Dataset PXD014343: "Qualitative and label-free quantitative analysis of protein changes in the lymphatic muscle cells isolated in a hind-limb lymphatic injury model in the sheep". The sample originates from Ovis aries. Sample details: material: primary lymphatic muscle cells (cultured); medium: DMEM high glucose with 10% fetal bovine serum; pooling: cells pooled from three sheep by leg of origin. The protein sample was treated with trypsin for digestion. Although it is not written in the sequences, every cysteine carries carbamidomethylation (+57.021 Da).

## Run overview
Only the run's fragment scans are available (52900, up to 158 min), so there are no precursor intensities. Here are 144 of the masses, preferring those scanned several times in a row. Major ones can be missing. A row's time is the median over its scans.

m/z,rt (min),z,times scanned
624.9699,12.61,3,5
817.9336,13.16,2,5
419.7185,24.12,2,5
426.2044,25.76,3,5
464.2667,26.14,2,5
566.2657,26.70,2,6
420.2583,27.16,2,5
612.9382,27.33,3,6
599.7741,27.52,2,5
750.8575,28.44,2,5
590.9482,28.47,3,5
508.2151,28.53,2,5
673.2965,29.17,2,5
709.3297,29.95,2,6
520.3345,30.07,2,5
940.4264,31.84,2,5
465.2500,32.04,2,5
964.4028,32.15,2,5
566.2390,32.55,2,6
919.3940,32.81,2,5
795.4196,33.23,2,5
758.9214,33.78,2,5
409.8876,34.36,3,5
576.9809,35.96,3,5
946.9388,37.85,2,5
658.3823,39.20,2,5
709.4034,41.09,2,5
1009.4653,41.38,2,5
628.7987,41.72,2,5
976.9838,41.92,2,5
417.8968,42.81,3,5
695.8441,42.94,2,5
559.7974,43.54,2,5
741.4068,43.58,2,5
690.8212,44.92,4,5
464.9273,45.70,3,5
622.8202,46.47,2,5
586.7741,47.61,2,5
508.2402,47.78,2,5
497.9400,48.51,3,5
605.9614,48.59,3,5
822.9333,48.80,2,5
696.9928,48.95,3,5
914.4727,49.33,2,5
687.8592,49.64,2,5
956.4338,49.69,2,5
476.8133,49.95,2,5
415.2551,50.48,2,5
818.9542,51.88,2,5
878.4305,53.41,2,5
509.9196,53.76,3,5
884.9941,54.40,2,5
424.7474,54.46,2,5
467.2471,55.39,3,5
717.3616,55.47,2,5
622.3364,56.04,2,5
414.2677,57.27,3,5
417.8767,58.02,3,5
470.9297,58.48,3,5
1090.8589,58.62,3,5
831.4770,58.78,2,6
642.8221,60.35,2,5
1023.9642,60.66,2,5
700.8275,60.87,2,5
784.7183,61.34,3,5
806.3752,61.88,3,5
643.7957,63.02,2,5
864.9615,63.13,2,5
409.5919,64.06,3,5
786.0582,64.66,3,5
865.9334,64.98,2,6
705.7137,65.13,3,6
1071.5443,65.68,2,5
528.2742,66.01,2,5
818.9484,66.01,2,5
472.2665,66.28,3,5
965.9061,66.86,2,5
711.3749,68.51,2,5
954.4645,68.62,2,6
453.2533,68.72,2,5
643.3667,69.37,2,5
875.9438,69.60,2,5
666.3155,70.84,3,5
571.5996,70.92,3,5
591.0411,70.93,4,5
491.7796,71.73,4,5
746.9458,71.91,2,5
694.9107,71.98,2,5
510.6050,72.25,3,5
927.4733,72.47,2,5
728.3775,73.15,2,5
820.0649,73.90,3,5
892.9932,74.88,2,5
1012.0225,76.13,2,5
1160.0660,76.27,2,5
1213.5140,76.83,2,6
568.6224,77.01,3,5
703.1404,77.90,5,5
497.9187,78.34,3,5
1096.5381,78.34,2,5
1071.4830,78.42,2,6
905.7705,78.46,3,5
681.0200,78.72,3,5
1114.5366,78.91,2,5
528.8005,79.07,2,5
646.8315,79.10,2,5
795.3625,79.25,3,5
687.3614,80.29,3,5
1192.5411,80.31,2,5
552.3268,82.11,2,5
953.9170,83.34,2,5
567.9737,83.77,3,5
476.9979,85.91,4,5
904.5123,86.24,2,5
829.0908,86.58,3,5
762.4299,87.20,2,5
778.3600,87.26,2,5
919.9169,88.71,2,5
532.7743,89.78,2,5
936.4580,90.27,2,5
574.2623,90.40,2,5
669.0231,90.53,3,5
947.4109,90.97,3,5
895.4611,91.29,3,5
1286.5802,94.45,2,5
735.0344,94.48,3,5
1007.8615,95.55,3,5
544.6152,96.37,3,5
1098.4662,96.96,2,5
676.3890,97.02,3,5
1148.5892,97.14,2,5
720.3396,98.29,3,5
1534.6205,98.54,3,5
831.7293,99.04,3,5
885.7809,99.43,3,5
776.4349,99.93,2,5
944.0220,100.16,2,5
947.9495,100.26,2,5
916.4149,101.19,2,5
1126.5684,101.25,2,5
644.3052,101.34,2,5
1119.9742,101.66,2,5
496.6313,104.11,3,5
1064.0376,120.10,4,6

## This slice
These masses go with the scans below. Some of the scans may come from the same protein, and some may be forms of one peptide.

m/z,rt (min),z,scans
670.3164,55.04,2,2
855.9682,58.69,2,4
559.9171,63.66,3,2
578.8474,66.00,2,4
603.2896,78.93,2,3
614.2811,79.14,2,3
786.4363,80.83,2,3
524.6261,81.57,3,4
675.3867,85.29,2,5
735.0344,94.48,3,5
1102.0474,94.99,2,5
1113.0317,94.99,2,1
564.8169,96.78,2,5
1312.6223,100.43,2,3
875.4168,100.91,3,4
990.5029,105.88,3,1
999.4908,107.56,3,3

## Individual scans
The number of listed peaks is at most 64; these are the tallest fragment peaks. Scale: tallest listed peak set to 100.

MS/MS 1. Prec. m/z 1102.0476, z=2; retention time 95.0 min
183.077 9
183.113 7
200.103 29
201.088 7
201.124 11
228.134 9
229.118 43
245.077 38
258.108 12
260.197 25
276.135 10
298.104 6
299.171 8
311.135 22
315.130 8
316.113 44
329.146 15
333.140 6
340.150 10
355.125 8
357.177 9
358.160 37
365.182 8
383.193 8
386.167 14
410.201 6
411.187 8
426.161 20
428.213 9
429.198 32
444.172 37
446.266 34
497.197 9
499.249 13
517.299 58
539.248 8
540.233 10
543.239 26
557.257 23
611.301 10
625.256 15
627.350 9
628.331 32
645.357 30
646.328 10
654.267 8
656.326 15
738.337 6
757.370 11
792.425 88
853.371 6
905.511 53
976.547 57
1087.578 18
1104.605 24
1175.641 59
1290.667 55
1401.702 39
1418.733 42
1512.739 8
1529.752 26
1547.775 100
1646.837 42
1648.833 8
Fragment assignments: 260.197: y2+, 517.299: y5+, 645.357: y6+, 792.425: y7+, 905.511: y8+, 976.547: y9+, 1104.605: y10+, 1175.641: y11+, 1290.667: y12+, 1418.733: y13+, 1547.775: y14+, 1646.837: y15+, 229.118: b2+, 358.160: b3+, 429.198: b4+, 557.257: b5+, 656.326: b6+, 627.350: y6-H2O+, 628.331: y6-NH3+, 1087.578: y10-NH3+, 1401.702: y13-NH3+, 1529.752: y14-H2O+, 340.150: b3-H2O+, 411.187: b4-H2O+, 539.248: b5-H2O+, 540.233: b5-NH3+, 201.124: a2+, 183.077: EA-H2O internal, 200.103: AQ internal, 201.088: EA internal, 228.134: QV internal, 245.077: DE internal, 258.108: EQ internal, 276.135: FQ internal, 298.104: DEA-H2O internal, 299.171: AQV internal, 311.135: EAQ-H2O internal, 315.130: QDA internal, 316.113: DEA internal, 329.146: EAQ internal, 357.177: QVE internal, 386.167: DAQA internal, 428.213: EAQV internal, 444.172: DEAQ internal
Plausible peptides:
  IDEAQVEQDAQALFQAGELK, 99%
From: Annexin (JEQ12_017167, A0A6P3TEE5)

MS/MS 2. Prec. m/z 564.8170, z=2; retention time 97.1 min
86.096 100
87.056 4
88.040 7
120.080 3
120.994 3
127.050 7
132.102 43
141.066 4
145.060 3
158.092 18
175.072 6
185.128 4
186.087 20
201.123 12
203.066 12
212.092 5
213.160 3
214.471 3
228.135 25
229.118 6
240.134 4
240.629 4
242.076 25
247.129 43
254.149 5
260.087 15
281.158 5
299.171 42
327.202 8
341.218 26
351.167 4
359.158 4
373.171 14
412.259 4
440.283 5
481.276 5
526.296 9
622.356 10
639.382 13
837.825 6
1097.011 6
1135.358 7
Fragment assignments: 132.102: y1+, 247.129: y2+, 186.087: b2+, 299.171: b3+, 412.259: b4+, 526.296: b5+, 639.382: b6+, 229.118: y2-H2O+, 373.171: y4-H2O+, 281.158: b3-H2O+, 622.356: b6-NH3+, 87.056: a1+, 158.092: a2+, 127.050: GS-H2O internal, 145.060: GS internal, 175.072: SD-CO internal, 185.128: AL internal, 203.066: SD internal, 213.160: LV internal, 228.135: LN internal, 242.076: GSD-H2O internal, 260.087: GSD internal, 327.202: NLV internal, 341.218: LLN internal, 359.158: VGSD internal, 86.096: immonium L/I, 88.040: immonium D
Plausible peptides:
  NALLNLVGSDL, 99%
From: Uncharacterized protein (LOC101114082, A0AC11D7C3)

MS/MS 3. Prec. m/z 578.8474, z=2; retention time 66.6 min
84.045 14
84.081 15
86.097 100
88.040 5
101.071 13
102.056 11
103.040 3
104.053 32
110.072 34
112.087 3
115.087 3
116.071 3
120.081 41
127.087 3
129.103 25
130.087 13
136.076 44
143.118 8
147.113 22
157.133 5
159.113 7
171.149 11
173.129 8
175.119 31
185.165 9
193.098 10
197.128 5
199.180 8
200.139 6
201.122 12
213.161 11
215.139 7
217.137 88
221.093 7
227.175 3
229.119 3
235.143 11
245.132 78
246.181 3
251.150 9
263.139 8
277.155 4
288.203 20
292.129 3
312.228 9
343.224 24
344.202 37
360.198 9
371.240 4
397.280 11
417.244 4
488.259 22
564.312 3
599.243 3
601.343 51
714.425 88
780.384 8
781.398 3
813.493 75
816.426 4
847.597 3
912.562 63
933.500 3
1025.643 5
Fragment assignments: 175.119: y1+, 360.198: y3+, 488.259: y4+, 601.343: y5+, 714.425: y6+, 813.493: y7+, 912.562: y8+, 1025.643: y9+, 245.132: b2+, 344.202: b3+, 217.137: a2+, 185.165: LV-CO internal, 199.180: LL-CO internal, 213.161: LV internal, 227.175: LL internal, 312.228: LVV internal, 84.045: immonium Q-NH3, 86.097: immonium L/I, 101.071: immonium Q, 104.053: immonium M, 112.087: immonium R-NH3
Plausible peptides:
  MLVVLLQANR, 99%
From: Annexin (JEQ12_017167, A0A6P3TEE5)

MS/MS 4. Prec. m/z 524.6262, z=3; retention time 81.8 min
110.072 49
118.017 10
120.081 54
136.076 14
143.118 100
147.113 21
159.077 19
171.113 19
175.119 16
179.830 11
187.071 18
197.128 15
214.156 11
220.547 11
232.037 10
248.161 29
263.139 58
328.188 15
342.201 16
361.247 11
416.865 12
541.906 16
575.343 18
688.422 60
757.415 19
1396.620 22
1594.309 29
Fragment assignments: 147.113: y1+, 248.161: y2+, 361.247: y3+, 575.343: y5+, 688.422: y6+, 171.113: b2+, 143.118: a2+, 328.188: IDV internal, 342.201: IID internal
Plausible peptides:
  GIGTNEQAIIDVLTK, 90%
From: Uncharacterized protein (LOC101114082, A0AC11D7C3)

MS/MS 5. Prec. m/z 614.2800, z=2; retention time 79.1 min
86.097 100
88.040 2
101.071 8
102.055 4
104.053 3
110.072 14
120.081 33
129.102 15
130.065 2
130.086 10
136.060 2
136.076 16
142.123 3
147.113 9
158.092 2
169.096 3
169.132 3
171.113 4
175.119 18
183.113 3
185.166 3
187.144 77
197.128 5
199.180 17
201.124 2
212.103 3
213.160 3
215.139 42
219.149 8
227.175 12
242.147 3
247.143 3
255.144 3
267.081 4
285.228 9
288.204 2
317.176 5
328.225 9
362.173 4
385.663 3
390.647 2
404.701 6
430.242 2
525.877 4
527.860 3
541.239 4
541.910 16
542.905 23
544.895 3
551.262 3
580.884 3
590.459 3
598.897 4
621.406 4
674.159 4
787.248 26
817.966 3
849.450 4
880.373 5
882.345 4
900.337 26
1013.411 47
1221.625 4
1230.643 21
Fragment assignments: -
Plausible peptides: not identified

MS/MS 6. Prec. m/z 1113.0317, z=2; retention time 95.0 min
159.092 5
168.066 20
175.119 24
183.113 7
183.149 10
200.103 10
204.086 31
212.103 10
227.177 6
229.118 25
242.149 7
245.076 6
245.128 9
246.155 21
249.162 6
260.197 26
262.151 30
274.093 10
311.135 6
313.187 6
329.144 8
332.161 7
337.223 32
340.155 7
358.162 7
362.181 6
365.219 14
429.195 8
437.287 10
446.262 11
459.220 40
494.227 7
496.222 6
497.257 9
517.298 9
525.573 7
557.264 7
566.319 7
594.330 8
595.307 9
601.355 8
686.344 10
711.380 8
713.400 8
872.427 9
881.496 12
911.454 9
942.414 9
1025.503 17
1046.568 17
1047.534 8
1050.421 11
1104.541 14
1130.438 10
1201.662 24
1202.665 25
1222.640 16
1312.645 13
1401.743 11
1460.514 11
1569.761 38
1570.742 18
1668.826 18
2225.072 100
Against scan 1, this peptide measures about 21.97 Da heavier. Recurring here: scan 1's b2+, b3+, b4+, b5+, y2+ and y5+. Shifted by that mass: scan 1's y12+ to 1312.645, y14+ to 1569.761, y15+ to 1668.826.
Fragment assignments: 260.197: y2+, 446.262: y4+, 517.298: y5+, 1312.645: y12+, 1569.761: y14+, 1668.826: y15+, 229.118: b2+, 358.162: b3+, 429.195: b4+, 557.264: b5+, 1050.421: b9+, 340.155: b3-H2O+, 1104.541: parent-NH3++, 2225.072: parent+, 311.135: EAQ-H2O internal, 313.187: QAL internal, 329.144: EAQ internal
Plausible peptides:
  IDEAQVEQDAQALFQAGELK, carrying a sodium ion in place of a proton (+21.982 Da) at an undetermined site, 90%
From: Annexin (JEQ12_017167, A0A6P3TEE5)

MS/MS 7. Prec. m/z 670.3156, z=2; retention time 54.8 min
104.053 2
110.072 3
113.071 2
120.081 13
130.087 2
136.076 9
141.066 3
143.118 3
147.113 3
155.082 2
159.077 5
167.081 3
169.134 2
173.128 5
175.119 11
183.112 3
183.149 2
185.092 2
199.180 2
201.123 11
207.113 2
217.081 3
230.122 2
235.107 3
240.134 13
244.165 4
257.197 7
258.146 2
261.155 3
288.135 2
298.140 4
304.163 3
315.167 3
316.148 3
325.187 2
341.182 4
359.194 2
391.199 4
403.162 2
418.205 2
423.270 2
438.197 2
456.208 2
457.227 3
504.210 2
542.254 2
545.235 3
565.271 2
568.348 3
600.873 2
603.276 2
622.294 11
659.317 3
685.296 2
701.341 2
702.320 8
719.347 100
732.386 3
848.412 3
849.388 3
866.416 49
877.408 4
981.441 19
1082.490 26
Fragment assignments: 175.119: y1+, 304.163: y2+, 418.205: y3+, 565.271: y4+, 622.294: y5+, 719.347: y6+, 866.416: y7+, 981.441: y8+, 1082.490: y9+, 159.077: b2+, 258.146: b3+, 359.194: b4+, 701.341: y6-H2O+, 702.320: y6-NH3+, 848.412: y7-H2O+, 849.388: y7-NH3+, 141.066: b2-H2O+, 240.134: b3-H2O+, 341.182: b4-H2O+, 456.208: b5-H2O+, 603.276: b6-H2O+, 155.082: PG internal, 173.128: TV-CO internal, 183.112: TV-H2O internal, 201.123: TV internal, 217.081: TD internal, 298.140: VTD-H2O internal, 316.148: VTD internal, 545.235: PGFNE internal, 120.081: immonium F
Plausible peptides:
  GTVTDFPGFNER, 99%
From: Annexin (JEQ12_017167, A0A6P3TEE5)

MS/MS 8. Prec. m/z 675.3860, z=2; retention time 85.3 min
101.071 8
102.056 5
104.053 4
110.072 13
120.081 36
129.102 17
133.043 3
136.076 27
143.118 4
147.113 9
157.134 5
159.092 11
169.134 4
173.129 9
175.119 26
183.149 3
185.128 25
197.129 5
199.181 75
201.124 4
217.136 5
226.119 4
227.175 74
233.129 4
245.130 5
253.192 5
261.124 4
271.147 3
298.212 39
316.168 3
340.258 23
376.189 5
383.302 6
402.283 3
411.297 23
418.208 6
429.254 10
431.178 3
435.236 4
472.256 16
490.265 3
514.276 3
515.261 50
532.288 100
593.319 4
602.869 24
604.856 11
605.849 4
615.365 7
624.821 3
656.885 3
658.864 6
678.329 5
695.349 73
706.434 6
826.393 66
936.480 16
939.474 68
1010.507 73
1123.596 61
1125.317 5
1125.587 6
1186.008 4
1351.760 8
Fragment assignments: 175.119: y1+, 435.236: y3+, 532.288: y4+, 695.349: y5+, 826.393: y6+, 939.474: y7+, 1010.507: y8+, 1123.596: y9+, 227.175: b2+, 340.258: b3+, 411.297: b4+, 418.208: y3-NH3+, 514.276: y4-H2O+, 515.261: y4-NH3+, 678.329: y5-NH3+, 199.181: a2+, 383.302: a4+, 157.134: IA-CO internal, 185.128: IA internal, 217.136: LM-CO internal, 233.129: YP-CO internal, 245.130: LM internal, 261.124: YP internal, 298.212: IIA internal, 316.168: ALM internal, 429.254: IALM internal, 104.053: immonium M, 136.076: immonium Y
Plausible peptides:
  LIIALMYPPYR, 99%
From: Uncharacterized protein (LOC101114082, A0AC11D7C3)

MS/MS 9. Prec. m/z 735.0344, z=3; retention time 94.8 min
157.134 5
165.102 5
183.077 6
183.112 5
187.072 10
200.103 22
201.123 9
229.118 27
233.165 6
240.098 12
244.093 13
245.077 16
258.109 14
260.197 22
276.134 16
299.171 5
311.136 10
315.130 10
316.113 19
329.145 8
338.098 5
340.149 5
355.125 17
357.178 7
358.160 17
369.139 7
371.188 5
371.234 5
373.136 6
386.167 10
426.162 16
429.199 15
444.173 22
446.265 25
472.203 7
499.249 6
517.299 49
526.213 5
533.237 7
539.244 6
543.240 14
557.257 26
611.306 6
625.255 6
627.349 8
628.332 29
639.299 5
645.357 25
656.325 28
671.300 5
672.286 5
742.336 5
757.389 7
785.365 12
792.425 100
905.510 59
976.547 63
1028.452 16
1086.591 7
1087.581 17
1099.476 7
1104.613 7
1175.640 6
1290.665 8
The same neutral mass as scan 1, at another charge and at about the same time. Recurring here: scan 1's y5+, y6+, y7+, y8+, y9+, y10+, y11+ and y12+.
Fragment assignments: 260.197: y2+, 446.265: y4+, 517.299: y5+, 645.357: y6+, 792.425: y7+, 905.510: y8+, 976.547: y9+, 1104.613: y10+, 1175.640: y11+, 1290.665: y12+, 229.118: b2+, 358.160: b3+, 429.199: b4+, 557.257: b5+, 656.325: b6+, 785.365: b7+, 1028.452: b9+, 627.349: y6-H2O+, 628.332: y6-NH3+, 1086.591: y10-H2O+, 1087.581: y10-NH3+, 340.149: b3-H2O+, 539.244: b5-H2O+, 639.299: b6-NH3+, 201.123: a2+, 187.072: DA internal, 200.103: AQ internal, 240.098: EQ-H2O internal, 244.093: QD internal, 245.077: DE internal, 258.109: EQ internal, 276.134: FQ internal, 299.171: AQV internal, 311.136: EAQ-H2O internal, 315.130: QDA internal, 316.113: DEA internal, 329.145: EAQ internal, 355.125: EQD-H2O internal, 357.178: QVE internal, 373.136: EQD internal, 386.167: DAQA internal, 444.173: DEAQ internal, 472.203: VEQD internal
Plausible peptides:
  IDEAQVEQDAQALFQAGELK, 99%
From: Annexin (JEQ12_017167, A0A6P3TEE5)

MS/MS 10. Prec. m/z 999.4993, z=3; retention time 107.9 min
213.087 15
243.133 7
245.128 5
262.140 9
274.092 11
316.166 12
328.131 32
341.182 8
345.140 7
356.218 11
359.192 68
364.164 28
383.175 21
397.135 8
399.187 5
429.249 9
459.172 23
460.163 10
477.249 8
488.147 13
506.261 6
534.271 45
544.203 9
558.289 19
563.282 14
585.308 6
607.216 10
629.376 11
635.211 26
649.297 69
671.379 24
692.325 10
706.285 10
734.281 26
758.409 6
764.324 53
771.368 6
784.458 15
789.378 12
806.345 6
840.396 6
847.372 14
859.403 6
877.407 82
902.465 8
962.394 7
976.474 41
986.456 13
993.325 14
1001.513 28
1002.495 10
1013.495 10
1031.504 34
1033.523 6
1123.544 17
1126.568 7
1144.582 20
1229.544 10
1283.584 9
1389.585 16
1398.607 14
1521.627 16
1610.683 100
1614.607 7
Fragment assignments: -
Plausible peptides: not identified

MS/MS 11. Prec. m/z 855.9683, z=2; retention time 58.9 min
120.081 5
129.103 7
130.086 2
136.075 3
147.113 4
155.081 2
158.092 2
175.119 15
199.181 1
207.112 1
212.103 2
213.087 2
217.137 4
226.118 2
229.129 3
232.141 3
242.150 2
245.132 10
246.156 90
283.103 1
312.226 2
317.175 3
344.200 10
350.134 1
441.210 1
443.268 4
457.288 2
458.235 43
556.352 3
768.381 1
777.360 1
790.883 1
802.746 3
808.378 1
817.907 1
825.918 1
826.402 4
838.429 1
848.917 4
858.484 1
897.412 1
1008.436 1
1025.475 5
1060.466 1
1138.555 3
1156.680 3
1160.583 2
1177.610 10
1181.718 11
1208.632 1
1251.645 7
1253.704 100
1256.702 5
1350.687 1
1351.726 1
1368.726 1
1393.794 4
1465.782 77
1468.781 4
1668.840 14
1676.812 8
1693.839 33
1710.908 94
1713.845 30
Relative to scan 3, this peptide measures about 554.24 Da heavier. The peaks in common include scan 3's b2+, b3+ and y1+.
Fragment assignments: 175.119: y1+, 246.156: y2+, 458.235: y4+, 245.132: b2+, 344.200: b3+, 443.268: b4+, 556.352: b5+, 1253.704: b11+, 1465.782: b13+, 158.092: y1-NH3+, 229.129: y2-NH3+, 441.210: y4-NH3+, 897.412: y8-NH3+, 1025.475: y9-NH3+, 1138.555: y10-NH3+, 1251.645: y11-NH3+, 217.137: a2+, 213.087: DP internal, 242.150: LQ internal, 312.226: LVV internal
Plausible peptides:
  MLVVLLQANRDPDAR, 99%
From: Annexin (JEQ12_017167, A0A6P3TEE5)

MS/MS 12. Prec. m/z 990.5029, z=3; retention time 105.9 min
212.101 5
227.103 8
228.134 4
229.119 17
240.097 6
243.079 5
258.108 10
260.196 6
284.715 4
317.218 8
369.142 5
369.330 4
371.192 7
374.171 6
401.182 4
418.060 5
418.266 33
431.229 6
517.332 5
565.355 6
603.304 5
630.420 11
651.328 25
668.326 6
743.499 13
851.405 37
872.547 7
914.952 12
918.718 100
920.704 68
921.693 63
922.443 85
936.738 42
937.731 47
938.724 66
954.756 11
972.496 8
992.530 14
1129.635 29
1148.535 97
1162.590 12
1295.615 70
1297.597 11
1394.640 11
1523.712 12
Fragment assignments: 260.196: y2+, 317.218: y3+, 418.266: y4+, 517.332: y5+, 630.420: y6+, 743.499: y7+, 872.547: y8+, 1129.635: y10+, 401.182: b4+, 651.328: b6+, 851.405: b8+, 922.443: b9+, 1148.535: b11+, 1295.615: b12+, 1523.712: b14+, 227.103: PE internal, 229.119: VE internal, 240.097: EQ-H2O internal, 258.108: EQ internal, 371.192: QEI internal, 374.171: PEF internal
Plausible peptides:
  [-17.0265]-QFAAIHAEAPEFVEMSVEQEILVTGIK, 99%
From: ATP synthase subunit beta (JEQ12_014590, A0A836AL76)

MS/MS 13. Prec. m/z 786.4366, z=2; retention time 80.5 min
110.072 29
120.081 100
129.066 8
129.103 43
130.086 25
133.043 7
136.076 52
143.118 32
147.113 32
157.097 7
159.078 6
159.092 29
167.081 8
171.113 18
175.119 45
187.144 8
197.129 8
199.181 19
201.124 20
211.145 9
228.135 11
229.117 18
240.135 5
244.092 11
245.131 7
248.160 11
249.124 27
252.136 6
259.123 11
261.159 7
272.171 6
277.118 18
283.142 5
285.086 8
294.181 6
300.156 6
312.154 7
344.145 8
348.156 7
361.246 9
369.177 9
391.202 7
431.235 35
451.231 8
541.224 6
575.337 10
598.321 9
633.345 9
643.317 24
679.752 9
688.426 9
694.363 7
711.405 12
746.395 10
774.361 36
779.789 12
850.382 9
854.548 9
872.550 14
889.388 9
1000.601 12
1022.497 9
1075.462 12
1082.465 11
Same neutral mass as scan 4, at another charge. The peaks in common include that scan's b2+, y1+, y2+, y3+, y5+ and y6+.
Fragment assignments: 147.113: y1+, 248.160: y2+, 361.246: y3+, 575.337: y5+, 688.426: y6+, 872.550: y8+, 1000.601: y9+, 171.113: b2+, 228.135: b3+, 129.103: y1-H2O+, 130.086: y1-NH3+, 854.548: y8-H2O+, 143.118: a2+
Plausible peptides:
  GIGTNEQAIIDVLTK, 99%
From: Uncharacterized protein (LOC101114082, A0AC11D7C3)

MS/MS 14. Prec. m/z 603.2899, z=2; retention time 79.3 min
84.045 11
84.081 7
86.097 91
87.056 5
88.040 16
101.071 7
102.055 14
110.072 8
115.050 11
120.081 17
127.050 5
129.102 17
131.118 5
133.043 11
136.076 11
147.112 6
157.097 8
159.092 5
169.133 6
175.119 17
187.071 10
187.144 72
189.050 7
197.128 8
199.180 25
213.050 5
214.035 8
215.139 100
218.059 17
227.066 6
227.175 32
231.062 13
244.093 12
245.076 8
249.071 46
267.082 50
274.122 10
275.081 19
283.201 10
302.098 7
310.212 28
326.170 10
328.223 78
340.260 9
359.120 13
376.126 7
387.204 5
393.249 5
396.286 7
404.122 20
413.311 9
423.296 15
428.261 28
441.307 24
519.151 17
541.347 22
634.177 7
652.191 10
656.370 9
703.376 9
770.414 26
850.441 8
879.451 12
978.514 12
Fragment assignments: 249.071: y2+, 652.191: y6+, 215.139: b2+, 328.223: b3+, 441.307: b4+, 231.062: y2-H2O+, 634.177: y6-H2O+, 197.128: b2-H2O+, 310.212: b3-H2O+, 423.296: b4-H2O+, 187.144: a2+, 413.311: a4+, 87.056: GG-CO internal, 115.050: GG internal, 187.071: GE internal, 199.180: LL-CO internal, 218.059: CG internal, 227.066: ED-H2O internal, 227.175: LL internal, 244.093: GGE internal, 245.076: ED internal, 274.122: LC internal, 275.081: CGG internal, 302.098: GED internal, 340.260: LLL internal, 359.120: GGED internal, 387.204: LLC internal, 404.122: CGGE internal, 84.045: immonium E-H2O, 86.097: immonium L/I, 88.040: immonium D, 102.055: immonium E, 133.043: immonium C(cam)
Plausible peptides:
  TLLLLCGGEDD, 99%
From: Annexin (JEQ12_017167, A0A6P3TEE5)

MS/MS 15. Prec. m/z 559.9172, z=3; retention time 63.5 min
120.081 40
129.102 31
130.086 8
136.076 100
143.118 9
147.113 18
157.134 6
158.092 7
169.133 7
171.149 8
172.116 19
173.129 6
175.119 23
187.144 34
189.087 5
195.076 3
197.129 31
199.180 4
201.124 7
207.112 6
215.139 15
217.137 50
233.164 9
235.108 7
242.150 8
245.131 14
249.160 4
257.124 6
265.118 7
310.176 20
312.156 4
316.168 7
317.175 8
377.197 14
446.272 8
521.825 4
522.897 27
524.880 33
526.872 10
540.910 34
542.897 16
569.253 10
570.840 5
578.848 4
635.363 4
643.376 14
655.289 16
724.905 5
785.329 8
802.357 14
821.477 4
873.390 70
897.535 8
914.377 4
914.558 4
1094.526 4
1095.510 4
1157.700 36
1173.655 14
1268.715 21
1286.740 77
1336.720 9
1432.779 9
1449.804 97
Fragment assignments: 147.113: y1+, 310.176: y2+, 569.253: y5+, 785.329: y7+, 914.377: y8+, 215.139: b2+, 129.102: y1-H2O+, 130.086: y1-NH3+, 197.129: b2-H2O+, 187.144: a2+, 136.076: immonium Y
Plausible peptides:
  TLSSMIMEDTSGDYK, 90%
From: Uncharacterized protein (LOC101114082, A0AC11D7C3)

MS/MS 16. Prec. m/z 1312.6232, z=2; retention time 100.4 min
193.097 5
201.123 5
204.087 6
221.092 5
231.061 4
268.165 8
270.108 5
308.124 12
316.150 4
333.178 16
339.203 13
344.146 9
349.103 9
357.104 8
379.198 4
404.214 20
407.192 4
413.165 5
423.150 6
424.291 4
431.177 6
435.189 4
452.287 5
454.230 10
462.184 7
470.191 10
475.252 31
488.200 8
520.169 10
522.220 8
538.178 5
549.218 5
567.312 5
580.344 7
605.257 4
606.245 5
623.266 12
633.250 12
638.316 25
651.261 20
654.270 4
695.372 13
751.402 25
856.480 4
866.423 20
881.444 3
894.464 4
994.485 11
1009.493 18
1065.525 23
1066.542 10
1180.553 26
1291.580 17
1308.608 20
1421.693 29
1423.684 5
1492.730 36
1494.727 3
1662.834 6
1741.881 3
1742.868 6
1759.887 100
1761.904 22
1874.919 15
Fragment assignments: 333.178: y3+, 404.214: y4+, 475.252: y5+, 638.316: y6+, 751.402: y7+, 866.423: y8+, 994.485: y9+, 1065.525: y10+, 1180.553: y11+, 1308.608: y12+, 1421.693: y13+, 1492.730: y14+, 1662.834: y16+, 1759.887: y17+, 1874.919: y18+, 231.061: b2+, 344.146: b3+, 431.177: b4+, 488.200: b5+, 651.261: b6+, 1291.580: y12-NH3+, 1741.881: y17-H2O+, 1742.868: y17-NH3+, 413.165: b4-H2O+, 470.191: b5-H2O+, 633.250: b6-H2O+, 316.150: a3+, 623.266: a6+, 193.097: GY-CO internal, 201.123: LS internal, 221.092: GY internal, 268.165: PGL internal, 270.108: DPG internal, 308.124: SGY internal, 339.203: PGLA internal, 407.192: SGYV internal, 435.189: GYVD internal, 452.287: PGLAL internal, 580.344: PGLALQ internal
Plausible peptides:
  DDLSGYVDPGLALQDAQDLYAAGEK, 99%
From: Uncharacterized protein (LOC101114082, A0AC11D7C3)

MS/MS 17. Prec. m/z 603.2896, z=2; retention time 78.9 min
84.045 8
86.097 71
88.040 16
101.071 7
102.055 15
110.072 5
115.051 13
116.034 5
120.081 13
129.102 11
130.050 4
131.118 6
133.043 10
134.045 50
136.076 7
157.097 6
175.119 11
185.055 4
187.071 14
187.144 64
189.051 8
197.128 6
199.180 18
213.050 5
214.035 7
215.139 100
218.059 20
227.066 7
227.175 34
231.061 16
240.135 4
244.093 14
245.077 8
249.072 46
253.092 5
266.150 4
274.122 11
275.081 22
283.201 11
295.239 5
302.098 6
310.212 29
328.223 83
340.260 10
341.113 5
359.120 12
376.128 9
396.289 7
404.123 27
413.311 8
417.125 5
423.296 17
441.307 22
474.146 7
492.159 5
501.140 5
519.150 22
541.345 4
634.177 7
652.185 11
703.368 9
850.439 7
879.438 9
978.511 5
Same precursor as scan 14 and at about the same time. Shared peaks include that scan's b2+, b3+, b4+, y2+ and y6+.
Fragment assignments: 134.045: y1+, 249.072: y2+, 492.159: y5+, 652.185: y6+, 215.139: b2+, 328.223: b3+, 441.307: b4+, 116.034: y1-H2O+, 231.061: y2-H2O+, 417.125: y4-H2O+, 474.146: y5-H2O+, 634.177: y6-H2O+, 197.128: b2-H2O+, 310.212: b3-H2O+, 423.296: b4-H2O+, 187.144: a2+, 413.311: a4+, 115.051: GG internal, 187.071: GE internal, 199.180: LL-CO internal, 218.059: CG internal, 227.066: ED-H2O internal, 227.175: LL internal, 244.093: GGE internal, 245.077: ED internal, 274.122: LC internal, 275.081: CGG internal, 302.098: GED internal, 340.260: LLL internal, 359.120: GGED internal, 404.123: CGGE internal, 84.045: immonium E-H2O, 86.097: immonium L/I, 88.040: immonium D, 102.055: immonium E, 133.043: immonium C(cam)
Plausible peptides:
  TLLLLCGGEDD, 99%
From: Annexin (JEQ12_017167, A0A6P3TEE5)

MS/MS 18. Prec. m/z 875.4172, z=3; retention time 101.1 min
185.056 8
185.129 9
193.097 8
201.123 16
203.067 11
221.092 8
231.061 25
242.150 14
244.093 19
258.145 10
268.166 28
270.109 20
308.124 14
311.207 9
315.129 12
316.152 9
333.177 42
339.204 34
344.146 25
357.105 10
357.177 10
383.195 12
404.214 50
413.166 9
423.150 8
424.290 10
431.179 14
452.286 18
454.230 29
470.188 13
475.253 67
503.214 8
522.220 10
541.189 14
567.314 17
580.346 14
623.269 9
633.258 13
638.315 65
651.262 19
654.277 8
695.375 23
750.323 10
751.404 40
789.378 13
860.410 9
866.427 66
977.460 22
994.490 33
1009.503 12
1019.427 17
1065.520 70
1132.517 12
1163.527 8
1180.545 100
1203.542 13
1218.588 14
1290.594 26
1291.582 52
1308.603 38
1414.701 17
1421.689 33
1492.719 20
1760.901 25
Same neutral mass as scan 16, in a different charge state. Shared peaks include scan 16's y7+, y8+, y9+, y10+, y11+, y12+, y13+ and y14+.
Fragment assignments: 333.177: y3+, 404.214: y4+, 475.253: y5+, 638.315: y6+, 751.404: y7+, 866.427: y8+, 994.490: y9+, 1065.520: y10+, 1180.545: y11+, 1308.603: y12+, 1421.689: y13+, 1492.719: y14+, 231.061: b2+, 344.146: b3+, 431.179: b4+, 651.262: b6+, 750.323: b7+, 1019.427: b10+, 1132.517: b11+, 1203.542: b12+, 258.145: y2-H2O+, 977.460: y9-NH3+, 1163.527: y11-NH3+, 1290.594: y12-H2O+, 1291.582: y12-NH3+, 413.166: b4-H2O+, 470.188: b5-H2O+, 633.258: b6-H2O+, 203.067: a2+, 316.152: a3+, 623.269: a6+, 185.129: LA internal, 193.097: GY-CO internal, 201.123: LS internal, 221.092: GY internal, 242.150: LQ internal, 244.093: QD internal, 268.166: PGL internal, 270.109: DPG internal, 308.124: SGY internal, 315.129: QDA internal, 339.204: PGLA internal, 357.177: LQD internal, 383.195: DPGL internal, 452.286: PGLAL internal, 580.346: PGLALQ internal
Plausible peptides:
  DDLSGYVDPGLALQDAQDLYAAGEK, 99%
From: Uncharacterized protein (LOC101114082, A0AC11D7C3)

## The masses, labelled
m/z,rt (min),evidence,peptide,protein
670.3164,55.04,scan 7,GTVTDFPGFNER,Annexin (A0A6P3TEE5)
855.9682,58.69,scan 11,MLVVLLQANRDPDAR,Annexin (A0A6P3TEE5)
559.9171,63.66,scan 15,TLSSMIMEDTSGDYK,Uncharacterized protein (A0AC11D7C3)
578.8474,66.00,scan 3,MLVVLLQANR,Annexin (A0A6P3TEE5)
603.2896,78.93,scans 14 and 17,TLLLLCGGEDD,Annexin (A0A6P3TEE5)
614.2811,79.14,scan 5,unlabelled,-
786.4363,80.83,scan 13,GIGTNEQAIIDVLTK,Uncharacterized protein (A0AC11D7C3)
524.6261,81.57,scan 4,GIGTNEQAIIDVLTK,Uncharacterized protein (A0AC11D7C3)
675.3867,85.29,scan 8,LIIALMYPPYR,Uncharacterized protein (A0AC11D7C3)
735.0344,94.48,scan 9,IDEAQVEQDAQALFQAGELK,Annexin (A0A6P3TEE5)
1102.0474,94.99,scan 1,IDEAQVEQDAQALFQAGELK,Annexin (A0A6P3TEE5)
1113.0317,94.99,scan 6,IDEAQVEQDAQALFQAGELK with a sodium ion in place of a proton (+21.982 Da) (unlocalised),Annexin (A0A6P3TEE5)
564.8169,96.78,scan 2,NALLNLVGSDL,Uncharacterized protein (A0AC11D7C3)
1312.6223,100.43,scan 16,DDLSGYVDPGLALQDAQDLYAAGEK,Uncharacterized protein (A0AC11D7C3)
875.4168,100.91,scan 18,DDLSGYVDPGLALQDAQDLYAAGEK,Uncharacterized protein (A0AC11D7C3)
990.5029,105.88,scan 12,[-17.0265]-QFAAIHAEAPEFVEMSVEQEILVTGIK,ATP synthase subunit beta (A0A836AL76)
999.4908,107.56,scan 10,unlabelled,-

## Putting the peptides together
- Scans 1, 3, 6, 7, 9, 11, 14 and 17: 5 peptides of Annexin (JEQ12_017167, A0A6P3TEE5). These scans cover residues 7-18, 152-186 and 311-321 of its 321 residues.
- Scans 2, 4, 8, 13, 15, 16 and 18: 5 peptides of Uncharacterized protein (LOC101114082, A0AC11D7C3). These scans cover residues 115-129, 165-175, 247-271 and 381-406 of its 406 residues.